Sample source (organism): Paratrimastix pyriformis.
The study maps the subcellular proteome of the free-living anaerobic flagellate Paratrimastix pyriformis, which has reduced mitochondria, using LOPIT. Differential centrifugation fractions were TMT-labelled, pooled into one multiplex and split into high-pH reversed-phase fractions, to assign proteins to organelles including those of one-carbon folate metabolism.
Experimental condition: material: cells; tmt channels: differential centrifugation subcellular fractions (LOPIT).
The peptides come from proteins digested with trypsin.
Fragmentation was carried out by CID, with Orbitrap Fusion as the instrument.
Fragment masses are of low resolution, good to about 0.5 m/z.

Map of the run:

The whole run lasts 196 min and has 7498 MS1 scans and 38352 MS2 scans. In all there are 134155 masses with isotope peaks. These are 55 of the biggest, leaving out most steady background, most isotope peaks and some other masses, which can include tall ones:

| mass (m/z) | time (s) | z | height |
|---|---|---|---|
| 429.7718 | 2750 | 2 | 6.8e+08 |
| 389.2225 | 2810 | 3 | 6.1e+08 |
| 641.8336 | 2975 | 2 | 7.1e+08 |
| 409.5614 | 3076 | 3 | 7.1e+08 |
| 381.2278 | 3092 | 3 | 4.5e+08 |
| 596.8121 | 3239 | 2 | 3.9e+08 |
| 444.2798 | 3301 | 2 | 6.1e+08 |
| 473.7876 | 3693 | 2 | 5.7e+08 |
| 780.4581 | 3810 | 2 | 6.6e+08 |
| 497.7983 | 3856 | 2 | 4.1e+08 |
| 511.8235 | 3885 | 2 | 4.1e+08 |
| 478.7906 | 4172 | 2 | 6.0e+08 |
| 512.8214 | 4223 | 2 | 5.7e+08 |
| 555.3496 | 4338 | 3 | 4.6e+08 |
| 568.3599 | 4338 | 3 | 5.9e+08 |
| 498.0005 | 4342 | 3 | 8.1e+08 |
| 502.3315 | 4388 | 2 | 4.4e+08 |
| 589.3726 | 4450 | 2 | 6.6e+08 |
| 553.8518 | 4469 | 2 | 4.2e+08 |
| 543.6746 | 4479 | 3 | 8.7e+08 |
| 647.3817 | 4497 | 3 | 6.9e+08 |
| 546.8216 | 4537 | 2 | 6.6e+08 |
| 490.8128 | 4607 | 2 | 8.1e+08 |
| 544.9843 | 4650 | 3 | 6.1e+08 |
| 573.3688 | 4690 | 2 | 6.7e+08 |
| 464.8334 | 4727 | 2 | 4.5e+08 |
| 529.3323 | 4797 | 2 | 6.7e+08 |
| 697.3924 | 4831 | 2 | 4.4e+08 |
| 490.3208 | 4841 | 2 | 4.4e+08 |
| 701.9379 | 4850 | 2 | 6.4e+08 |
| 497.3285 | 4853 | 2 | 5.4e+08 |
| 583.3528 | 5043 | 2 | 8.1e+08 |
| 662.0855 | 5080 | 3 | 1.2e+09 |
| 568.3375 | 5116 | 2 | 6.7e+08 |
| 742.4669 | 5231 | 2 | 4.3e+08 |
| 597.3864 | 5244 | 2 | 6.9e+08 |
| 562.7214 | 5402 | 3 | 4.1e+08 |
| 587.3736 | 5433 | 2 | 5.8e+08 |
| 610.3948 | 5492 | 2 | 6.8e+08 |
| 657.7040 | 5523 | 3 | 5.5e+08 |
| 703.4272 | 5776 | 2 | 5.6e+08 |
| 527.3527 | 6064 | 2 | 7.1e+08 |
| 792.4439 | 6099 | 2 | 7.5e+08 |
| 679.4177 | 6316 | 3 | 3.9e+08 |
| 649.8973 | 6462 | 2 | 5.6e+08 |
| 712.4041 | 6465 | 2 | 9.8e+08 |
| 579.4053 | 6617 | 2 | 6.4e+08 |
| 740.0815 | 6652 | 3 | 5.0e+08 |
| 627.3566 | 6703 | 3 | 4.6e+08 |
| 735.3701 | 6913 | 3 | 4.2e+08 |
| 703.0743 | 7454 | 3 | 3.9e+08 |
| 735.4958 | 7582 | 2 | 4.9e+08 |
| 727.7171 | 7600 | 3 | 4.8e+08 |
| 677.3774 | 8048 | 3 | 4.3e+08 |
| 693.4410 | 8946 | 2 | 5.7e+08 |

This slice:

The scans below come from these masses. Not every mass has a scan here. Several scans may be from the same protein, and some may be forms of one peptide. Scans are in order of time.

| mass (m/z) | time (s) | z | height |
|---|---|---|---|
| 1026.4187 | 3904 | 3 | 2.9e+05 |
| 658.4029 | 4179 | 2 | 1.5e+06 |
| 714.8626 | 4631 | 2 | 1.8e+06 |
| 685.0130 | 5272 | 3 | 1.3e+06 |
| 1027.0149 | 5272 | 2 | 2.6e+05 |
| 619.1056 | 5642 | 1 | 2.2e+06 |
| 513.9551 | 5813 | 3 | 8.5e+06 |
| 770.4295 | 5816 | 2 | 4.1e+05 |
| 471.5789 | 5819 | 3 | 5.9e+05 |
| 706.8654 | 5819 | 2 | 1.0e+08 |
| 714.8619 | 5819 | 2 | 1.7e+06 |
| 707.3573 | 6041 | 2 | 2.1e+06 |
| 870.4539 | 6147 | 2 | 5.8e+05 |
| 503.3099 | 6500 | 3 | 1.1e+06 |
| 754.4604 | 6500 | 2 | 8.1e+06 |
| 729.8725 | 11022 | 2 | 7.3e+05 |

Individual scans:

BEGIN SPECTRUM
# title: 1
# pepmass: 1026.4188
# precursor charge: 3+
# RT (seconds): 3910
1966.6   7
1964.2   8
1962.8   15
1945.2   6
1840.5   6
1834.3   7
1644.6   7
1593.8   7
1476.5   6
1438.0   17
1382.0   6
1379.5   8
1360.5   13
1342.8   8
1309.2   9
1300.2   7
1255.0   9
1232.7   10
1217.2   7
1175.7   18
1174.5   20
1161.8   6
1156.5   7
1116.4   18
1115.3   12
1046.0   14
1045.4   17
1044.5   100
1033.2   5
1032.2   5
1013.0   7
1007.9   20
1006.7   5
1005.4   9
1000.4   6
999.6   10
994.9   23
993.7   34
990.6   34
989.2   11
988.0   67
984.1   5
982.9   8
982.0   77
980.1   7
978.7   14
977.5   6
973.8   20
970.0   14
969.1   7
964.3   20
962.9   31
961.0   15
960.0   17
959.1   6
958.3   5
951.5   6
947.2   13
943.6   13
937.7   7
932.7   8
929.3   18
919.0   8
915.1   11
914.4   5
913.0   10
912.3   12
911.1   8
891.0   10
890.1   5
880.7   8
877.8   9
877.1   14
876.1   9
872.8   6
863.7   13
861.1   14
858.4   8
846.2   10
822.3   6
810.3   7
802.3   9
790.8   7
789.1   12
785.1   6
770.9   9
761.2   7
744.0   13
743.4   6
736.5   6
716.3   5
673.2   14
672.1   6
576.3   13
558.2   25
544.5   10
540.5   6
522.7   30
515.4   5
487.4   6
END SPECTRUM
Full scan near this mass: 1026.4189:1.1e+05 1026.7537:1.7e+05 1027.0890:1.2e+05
Proposed sequence: [TMT6plex]-AEQDEGEGEGEDDDQEAPADADGDVER
Match probability: 0.99
Identified fragments:
761.2 → y7
876.1 → y8
947.2 → y9
1044.5 → y10
522.7 → y10^2
1115.3 → y11
802.3 → b5
1174.5 → b9
1360.5 → b11
1962.8 → b16
982.0 → b16^2
743.4 → y7-H2O
858.4 → y8-H2O
943.6 → y18-H2O^2
1156.5 → b9-H2O
558.2 → b3 or y5-NH3
673.2 → b4 or y6-NH3
1175.7 → b9 13C

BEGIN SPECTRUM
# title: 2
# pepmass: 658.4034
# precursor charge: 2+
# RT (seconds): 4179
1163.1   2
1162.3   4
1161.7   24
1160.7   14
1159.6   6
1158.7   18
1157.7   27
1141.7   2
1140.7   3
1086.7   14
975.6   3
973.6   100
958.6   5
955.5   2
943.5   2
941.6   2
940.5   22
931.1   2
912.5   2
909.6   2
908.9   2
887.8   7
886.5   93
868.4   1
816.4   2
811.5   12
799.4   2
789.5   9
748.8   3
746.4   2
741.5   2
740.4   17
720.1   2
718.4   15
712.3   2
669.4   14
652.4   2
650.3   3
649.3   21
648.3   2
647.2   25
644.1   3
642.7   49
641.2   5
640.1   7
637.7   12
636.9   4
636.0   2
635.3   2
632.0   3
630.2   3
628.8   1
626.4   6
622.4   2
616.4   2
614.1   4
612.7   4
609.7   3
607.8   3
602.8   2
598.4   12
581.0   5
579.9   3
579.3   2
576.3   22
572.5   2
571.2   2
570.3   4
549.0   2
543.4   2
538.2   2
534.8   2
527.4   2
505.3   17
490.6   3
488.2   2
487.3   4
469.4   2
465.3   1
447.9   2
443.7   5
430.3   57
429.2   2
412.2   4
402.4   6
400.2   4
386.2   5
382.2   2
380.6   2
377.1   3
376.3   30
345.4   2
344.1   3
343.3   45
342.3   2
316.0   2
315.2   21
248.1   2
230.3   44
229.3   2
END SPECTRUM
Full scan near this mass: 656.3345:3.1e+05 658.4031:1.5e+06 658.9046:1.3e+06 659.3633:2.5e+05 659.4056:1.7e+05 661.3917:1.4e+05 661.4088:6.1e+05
Proposed sequence: [TMT6plex]-ISPAAAAEK[TMT6plex]
Match probability: 0.99
Identified fragments:
376.3 → y1
505.3 → y2
576.3 → y3
647.2 → y4
718.4 → y5
789.5 → y6
886.5 → y7
973.6 → y8
343.3 → b1
430.3 → b2
527.4 → b3
598.4 → b4
669.4 → b5
740.4 → b6
811.5 → b7
940.5 → b8
412.2 → b2-H2O
315.2 → a1
402.4 → a2
649.3 → p-H2O^2
648.3 → y4 13C
741.5 → b6 13C
941.6 → b8 13C

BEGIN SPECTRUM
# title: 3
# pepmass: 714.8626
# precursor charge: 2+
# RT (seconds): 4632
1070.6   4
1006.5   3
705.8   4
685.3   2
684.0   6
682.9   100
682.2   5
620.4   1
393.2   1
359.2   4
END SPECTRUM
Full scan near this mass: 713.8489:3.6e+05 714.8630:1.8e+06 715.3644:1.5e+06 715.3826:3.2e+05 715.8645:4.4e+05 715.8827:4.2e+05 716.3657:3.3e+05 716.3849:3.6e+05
Proposed sequence: [TMT6plex]-YVQM[Oxidation]GMDIAR
Match probability: 0.55
Not ruled out: [TMT6plex]-YVQMGM[Oxidation]DIAR, probability 0.35
Identified fragments (first sequence):
359.2 → y3
393.2 → b1
620.4 → b3
1070.6 → b7
705.8 → p-H2O^2

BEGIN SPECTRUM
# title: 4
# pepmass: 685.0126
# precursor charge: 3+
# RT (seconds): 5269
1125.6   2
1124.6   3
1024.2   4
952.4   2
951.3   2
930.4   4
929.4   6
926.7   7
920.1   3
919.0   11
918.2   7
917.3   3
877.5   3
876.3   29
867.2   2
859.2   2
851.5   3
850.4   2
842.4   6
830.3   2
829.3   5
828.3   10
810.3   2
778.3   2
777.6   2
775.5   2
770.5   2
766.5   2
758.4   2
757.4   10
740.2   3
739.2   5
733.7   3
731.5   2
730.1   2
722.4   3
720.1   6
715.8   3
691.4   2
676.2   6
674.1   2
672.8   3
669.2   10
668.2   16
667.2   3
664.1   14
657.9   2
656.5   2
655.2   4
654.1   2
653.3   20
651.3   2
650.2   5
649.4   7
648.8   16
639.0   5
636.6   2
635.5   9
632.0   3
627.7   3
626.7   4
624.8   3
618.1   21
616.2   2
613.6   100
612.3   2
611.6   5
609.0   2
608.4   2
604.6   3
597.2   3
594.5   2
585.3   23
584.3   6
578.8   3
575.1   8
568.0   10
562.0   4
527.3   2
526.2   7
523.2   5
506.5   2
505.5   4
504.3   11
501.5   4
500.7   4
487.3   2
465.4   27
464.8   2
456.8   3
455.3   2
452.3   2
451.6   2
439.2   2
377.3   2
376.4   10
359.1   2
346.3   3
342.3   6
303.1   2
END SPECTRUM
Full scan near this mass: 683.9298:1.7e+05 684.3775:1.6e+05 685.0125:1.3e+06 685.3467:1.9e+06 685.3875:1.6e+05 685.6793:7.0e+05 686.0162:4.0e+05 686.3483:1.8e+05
Proposed sequence: [Acetyl]-MEPNTAAAPQAPQEAQK[TMT6plex]
Match probability: 0.99
Identified fragments:
376.4 → y1
504.3 → y2
929.4 → y6
465.4 → y6^2
613.6 → y9^2
648.8 → y10^2
876.3 → y15^2
303.1 → b2
757.4 → b7
828.3 → b8
1124.6 → b11
668.2 → b6-H2O
377.3 → y1 13C
505.5 → y2 13C
758.4 → b7 13C
829.3 → b8 13C
930.4 → y6 13C
1125.6 → b11 13C

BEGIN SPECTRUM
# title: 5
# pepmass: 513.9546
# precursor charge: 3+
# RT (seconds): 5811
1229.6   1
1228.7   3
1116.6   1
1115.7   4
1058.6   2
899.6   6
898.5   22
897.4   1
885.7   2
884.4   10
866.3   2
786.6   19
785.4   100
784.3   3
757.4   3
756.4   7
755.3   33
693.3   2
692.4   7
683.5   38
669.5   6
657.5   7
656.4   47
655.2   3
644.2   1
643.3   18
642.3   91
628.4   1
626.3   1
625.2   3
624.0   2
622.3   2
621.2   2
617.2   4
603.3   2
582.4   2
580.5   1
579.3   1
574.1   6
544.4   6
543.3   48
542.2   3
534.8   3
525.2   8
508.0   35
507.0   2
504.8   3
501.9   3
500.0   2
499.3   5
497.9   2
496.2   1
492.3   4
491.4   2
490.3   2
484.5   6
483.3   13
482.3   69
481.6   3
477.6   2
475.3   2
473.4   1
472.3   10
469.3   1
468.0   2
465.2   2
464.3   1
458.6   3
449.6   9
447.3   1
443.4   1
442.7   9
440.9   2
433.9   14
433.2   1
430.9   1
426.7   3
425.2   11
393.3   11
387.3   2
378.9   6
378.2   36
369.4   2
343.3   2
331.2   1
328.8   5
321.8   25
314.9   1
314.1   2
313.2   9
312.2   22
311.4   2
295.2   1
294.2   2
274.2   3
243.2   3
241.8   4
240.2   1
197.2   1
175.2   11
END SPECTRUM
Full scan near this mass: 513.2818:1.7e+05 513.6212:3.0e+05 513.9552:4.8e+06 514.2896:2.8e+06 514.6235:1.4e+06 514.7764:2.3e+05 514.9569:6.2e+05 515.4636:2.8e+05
Proposed sequence: [TMT6plex]-LEALELC[Carbamidomethyl]GIHR
Match probability: 0.99
Identified fragments:
175.2 → y1
312.2 → y2
425.2 → y3
482.3 → y4
241.8 → y4^2
642.3 → y5
321.8 → y5^2
755.3 → y6
378.2 → y6^2
884.4 → y7
442.7 → y7^2
499.3 → y8^2
534.8 → y9^2
472.3 → b2
543.3 → b3
656.4 → b4
785.4 → b5
393.3 → b5^2
898.5 → b6
449.6 → b6^2
1058.6 → b7
1115.7 → b8
1228.7 → b9
683.5 → b10^2
294.2 → y2-H2O
433.9 → y7-H2O^2
490.3 → y8-H2O^2
508.0 → p-H2O^3
473.4 → b2 13C
483.3 → y4 13C
544.4 → b3 13C
643.3 → y5 13C
657.5 → b4 13C
756.4 → y6 13C
786.6 → b5 13C
899.6 → b6 13C
1116.6 → b8 13C
1229.6 → b9 13C

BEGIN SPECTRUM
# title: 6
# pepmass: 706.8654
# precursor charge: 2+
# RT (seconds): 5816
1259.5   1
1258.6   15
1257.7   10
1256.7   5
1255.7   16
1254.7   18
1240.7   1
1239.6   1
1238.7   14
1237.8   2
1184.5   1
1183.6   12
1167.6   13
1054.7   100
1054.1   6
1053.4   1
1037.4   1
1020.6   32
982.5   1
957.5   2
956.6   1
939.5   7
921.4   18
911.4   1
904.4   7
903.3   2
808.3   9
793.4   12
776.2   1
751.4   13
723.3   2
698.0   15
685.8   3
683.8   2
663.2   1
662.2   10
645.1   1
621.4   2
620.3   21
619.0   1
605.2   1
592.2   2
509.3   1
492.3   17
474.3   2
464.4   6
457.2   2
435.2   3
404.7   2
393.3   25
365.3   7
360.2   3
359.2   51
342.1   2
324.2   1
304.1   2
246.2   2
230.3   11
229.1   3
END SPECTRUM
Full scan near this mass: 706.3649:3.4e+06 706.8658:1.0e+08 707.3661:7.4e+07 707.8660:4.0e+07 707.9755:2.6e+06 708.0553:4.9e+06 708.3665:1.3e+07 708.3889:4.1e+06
Proposed sequence: [TMT6plex]-YVQMGMDIAR
Match probability: 0.99
Identified fragments:
359.2 → y3
662.2 → y6
793.4 → y7
921.4 → y8
1020.6 → y9
393.3 → b1
492.3 → b2
620.3 → b3
751.4 → b4
808.3 → b5
939.5 → b6
1167.6 → b8
1238.7 → b9
229.1 → y2-NH3
342.1 → y3-NH3
903.3 → y8-H2O
904.4 → y8-NH3
365.3 → a1
464.4 → a2
592.2 → a3
723.3 → a4
698.0 → p-H2O^2
360.2 → y3 13C
621.4 → b3 13C
663.2 → y6 13C
1239.6 → b9 13C

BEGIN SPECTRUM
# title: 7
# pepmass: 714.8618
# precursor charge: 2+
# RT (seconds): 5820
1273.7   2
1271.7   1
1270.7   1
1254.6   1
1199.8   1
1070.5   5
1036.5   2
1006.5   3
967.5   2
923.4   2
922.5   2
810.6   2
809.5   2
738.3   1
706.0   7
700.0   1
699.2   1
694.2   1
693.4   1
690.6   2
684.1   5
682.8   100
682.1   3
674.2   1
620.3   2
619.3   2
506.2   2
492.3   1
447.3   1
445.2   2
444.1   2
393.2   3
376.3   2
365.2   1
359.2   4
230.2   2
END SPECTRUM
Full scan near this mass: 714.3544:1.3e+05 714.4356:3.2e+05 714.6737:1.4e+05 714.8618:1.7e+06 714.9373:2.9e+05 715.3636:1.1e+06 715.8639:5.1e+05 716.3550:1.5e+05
Proposed sequence: [TMT6plex]-YVQM[Oxidation]GMDIAR
Match probability: 0.45
Not ruled out: [TMT6plex]-YVQMGM[Oxidation]DIAR, probability 0.45
Identified fragments (first sequence):
359.2 → y3
393.2 → b1
1070.5 → b7
706.0 → p-H2O^2

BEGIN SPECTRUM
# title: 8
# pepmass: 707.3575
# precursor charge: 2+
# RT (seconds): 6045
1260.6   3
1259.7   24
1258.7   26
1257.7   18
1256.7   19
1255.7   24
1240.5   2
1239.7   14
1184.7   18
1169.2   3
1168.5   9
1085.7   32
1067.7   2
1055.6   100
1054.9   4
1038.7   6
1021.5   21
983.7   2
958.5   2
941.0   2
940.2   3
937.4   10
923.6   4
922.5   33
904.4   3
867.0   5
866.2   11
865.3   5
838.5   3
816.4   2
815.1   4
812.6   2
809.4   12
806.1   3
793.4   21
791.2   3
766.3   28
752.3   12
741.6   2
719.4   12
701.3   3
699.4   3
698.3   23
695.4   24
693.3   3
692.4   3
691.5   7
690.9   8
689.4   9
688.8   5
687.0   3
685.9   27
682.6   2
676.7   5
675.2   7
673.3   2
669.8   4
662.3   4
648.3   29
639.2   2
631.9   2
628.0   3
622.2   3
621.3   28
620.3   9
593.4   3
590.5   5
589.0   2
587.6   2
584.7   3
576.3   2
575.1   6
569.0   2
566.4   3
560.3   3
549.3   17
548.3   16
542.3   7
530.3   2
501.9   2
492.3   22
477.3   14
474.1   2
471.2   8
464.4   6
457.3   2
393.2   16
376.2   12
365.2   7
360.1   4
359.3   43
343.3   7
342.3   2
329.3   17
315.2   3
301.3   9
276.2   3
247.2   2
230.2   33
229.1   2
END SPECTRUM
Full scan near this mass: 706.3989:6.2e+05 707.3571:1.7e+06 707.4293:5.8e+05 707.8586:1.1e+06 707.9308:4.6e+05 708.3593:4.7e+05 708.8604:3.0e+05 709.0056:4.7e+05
Against scan 6, this peptide measures about 0.98 Da heavier. Recurring here: that scan's b1, b2, y3, y6 and y7.
Proposed sequence: [TMT6plex]-YVQ[Deamidated]MGMDIAR
Match probability: 0.99
Identified fragments:
359.3 → y3
662.3 → y6
793.4 → y7
922.5 → y8
1021.5 → y9
393.2 → b1
492.3 → b2
621.3 → b3
752.3 → b4
809.4 → b5
1055.6 → b7
1168.5 → b8
1239.7 → b9
229.1 → y2-NH3
342.3 → y3-NH3
457.3 → y4-NH3
904.4 → y8-H2O
464.4 → a2
593.4 → a3
698.3 → p-H2O^2
360.1 → y3 13C
622.2 → b3 13C
923.6 → y8 13C
1240.5 → b9 13C

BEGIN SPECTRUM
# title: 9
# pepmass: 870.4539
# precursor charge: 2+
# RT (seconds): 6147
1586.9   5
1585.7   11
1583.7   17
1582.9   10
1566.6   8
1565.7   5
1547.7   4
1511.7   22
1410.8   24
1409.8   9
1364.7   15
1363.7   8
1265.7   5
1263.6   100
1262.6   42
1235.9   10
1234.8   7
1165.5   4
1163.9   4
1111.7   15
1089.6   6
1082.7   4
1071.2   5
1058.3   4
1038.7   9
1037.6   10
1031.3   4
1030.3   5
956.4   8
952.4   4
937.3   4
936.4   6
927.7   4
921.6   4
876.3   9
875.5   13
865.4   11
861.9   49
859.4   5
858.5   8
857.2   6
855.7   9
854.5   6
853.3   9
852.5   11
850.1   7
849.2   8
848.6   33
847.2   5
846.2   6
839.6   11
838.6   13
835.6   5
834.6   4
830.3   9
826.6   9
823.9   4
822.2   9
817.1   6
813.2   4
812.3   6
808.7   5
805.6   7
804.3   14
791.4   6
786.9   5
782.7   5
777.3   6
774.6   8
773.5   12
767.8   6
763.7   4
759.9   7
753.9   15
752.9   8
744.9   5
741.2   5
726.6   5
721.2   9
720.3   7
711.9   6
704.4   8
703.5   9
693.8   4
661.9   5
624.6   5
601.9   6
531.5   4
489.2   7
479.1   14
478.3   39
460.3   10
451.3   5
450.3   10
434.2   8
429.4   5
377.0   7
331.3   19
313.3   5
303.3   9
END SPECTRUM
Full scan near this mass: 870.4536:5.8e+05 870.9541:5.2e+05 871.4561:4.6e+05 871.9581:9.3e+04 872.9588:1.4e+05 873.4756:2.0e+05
Proposed sequence: [TMT6plex]-TFPQTAPYVEMAR
Match probability: 0.99
Identified fragments:
865.4 → y7
936.4 → y8
1037.6 → y9
1165.5 → y10
1262.6 → y11
1409.8 → y12
331.3 → b1
478.3 → b2
703.5 → b4
804.3 → b5
875.5 → b6
1234.8 → b9
1363.7 → b10
1565.7 → b12
489.2 → y4-NH3
460.3 → b2-H2O
858.5 → b6-NH3
1547.7 → b12-H2O
303.3 → a1
450.3 → a2
479.1 → b2 13C
859.4 → b6-NH3 13C
876.3 → b6 13C

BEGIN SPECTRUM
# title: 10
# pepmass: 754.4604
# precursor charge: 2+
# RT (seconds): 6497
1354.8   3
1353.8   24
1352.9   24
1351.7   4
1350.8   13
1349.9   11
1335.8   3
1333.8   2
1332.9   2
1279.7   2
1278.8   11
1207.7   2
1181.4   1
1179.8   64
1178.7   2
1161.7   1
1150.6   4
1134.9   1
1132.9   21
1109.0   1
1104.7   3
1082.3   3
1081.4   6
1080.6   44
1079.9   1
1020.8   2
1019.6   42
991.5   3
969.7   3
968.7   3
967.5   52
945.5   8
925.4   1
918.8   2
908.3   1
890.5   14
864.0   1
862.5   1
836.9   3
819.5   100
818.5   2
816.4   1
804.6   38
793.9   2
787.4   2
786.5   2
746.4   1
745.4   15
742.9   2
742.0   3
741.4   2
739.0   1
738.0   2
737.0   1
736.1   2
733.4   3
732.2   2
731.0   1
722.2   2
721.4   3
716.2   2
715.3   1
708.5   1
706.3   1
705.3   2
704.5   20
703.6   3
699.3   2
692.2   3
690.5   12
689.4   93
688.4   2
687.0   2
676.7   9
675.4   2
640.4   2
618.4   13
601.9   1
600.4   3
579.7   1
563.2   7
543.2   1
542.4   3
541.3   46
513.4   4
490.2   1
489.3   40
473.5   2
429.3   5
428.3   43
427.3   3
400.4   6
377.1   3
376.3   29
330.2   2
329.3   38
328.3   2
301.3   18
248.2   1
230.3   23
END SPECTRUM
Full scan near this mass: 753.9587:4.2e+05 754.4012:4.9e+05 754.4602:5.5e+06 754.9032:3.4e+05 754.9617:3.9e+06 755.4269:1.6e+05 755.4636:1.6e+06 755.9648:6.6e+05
Proposed sequence: [TMT6plex]-VVLYDAEIK[TMT6plex]
Match probability: 0.99
Identified fragments:
376.3 → y1
489.3 → y2
618.4 → y3
689.4 → y4
804.6 → y5
967.5 → y6
1080.6 → y7
1179.8 → y8
329.3 → b1
428.3 → b2
541.3 → b3
704.5 → b4
819.5 → b5
890.5 → b6
1019.6 → b7
600.4 → y3-H2O
787.4 → y5-NH3
301.3 → a1
400.4 → a2
513.4 → a3
991.5 → a7
1104.7 → a8
745.4 → p-H2O^2
429.3 → b2 13C
490.2 → y2 13C
542.4 → b3 13C
690.5 → y4 13C
705.3 → b4 13C

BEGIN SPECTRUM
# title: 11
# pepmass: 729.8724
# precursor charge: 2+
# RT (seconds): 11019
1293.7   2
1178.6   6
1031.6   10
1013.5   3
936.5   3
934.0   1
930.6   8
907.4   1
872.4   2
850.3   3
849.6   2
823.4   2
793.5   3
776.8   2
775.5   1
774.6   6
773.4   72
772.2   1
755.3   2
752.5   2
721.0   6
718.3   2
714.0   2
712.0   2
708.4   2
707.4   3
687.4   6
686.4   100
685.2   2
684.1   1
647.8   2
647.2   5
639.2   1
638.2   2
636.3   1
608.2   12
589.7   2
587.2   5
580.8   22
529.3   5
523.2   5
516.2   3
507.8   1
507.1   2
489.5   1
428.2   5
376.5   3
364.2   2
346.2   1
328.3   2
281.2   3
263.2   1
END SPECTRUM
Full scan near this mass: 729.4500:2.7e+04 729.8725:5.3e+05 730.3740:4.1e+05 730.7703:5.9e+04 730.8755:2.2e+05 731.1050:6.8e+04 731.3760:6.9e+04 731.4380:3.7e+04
Proposed sequence: [TMT6plex]-EDIVPFTFDF
Match probability: 0.99
Identified fragments:
281.2 → y2
428.2 → y3
529.3 → y4
773.4 → y6
872.4 → y7
587.2 → b3
686.4 → b4
930.6 → b6
1031.6 → b7
1178.6 → b8
1293.7 → b9
755.3 → y6-H2O
1013.5 → b7-H2O
721.0 → p-H2O^2
687.4 → b4 13C

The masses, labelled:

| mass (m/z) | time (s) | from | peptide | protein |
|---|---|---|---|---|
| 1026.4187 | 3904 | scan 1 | [TMT6plex]-AEQDEGEGEGEDDDQEAPADADGDVER | Uncharacterized protein (A0ABQ8UMQ0) |
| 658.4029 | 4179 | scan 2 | [TMT6plex]-ISPAAAAEK[TMT6plex] | Reticulon domain-containing protein (A0ABQ8UGZ4) |
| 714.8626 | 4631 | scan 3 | [TMT6plex]-YVQM[Oxidation]GMDIAR (site uncertain) | Reticulon domain-containing protein (A0ABQ8UGZ4) |
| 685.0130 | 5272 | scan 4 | [Acetyl]-MEPNTAAAPQAPQEAQK[TMT6plex] | Reticulon domain-containing protein (A0ABQ8UGZ4) |
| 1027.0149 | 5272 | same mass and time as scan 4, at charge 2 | [Acetyl]-MEPNTAAAPQAPQEAQK[TMT6plex] | Reticulon domain-containing protein (A0ABQ8UGZ4) |
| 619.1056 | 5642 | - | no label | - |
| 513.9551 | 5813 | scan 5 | [TMT6plex]-LEALELC[Carbamidomethyl]GIHR | Uncharacterized protein (A0ABQ8UMQ0) |
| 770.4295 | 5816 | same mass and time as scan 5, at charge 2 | [TMT6plex]-LEALELC[Carbamidomethyl]GIHR | Uncharacterized protein (A0ABQ8UMQ0) |
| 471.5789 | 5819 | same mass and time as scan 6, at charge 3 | [TMT6plex]-YVQMGMDIAR | Reticulon domain-containing protein (A0ABQ8UGZ4) |
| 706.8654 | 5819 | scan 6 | [TMT6plex]-YVQMGMDIAR | Reticulon domain-containing protein (A0ABQ8UGZ4) |
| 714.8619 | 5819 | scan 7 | [TMT6plex]-YVQM[Oxidation]GMDIAR (site uncertain) | Reticulon domain-containing protein (A0ABQ8UGZ4) |
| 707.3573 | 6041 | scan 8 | [TMT6plex]-YVQ[Deamidated]MGMDIAR | Reticulon domain-containing protein (A0ABQ8UGZ4) |
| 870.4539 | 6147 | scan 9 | [TMT6plex]-TFPQTAPYVEMAR | Reticulon domain-containing protein (A0ABQ8UGZ4) |
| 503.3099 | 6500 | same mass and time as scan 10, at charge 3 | [TMT6plex]-VVLYDAEIK[TMT6plex] | Uncharacterized protein (A0ABQ8UMQ0) |
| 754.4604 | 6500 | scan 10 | [TMT6plex]-VVLYDAEIK[TMT6plex] | Uncharacterized protein (A0ABQ8UMQ0) |
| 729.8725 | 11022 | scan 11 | [TMT6plex]-EDIVPFTFDF | Uncharacterized protein (A0ABQ8UMQ0) |

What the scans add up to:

- Scans 1, 5, 10 and 11: 4 peptides of Uncharacterized protein (PAPYR_3497, A0ABQ8UMQ0). These scans cover residues 117-143, 297-307, 326-334 and 617-626 of its 626 residues.
- Scans 2, 3, 4, 6, 7, 8 and 9: 4 peptides of Reticulon domain-containing protein (PAPYR_5710, A0ABQ8UGZ4). These scans cover residues 1-17, 189-201, 203-212 and 226-234 of its 236 residues.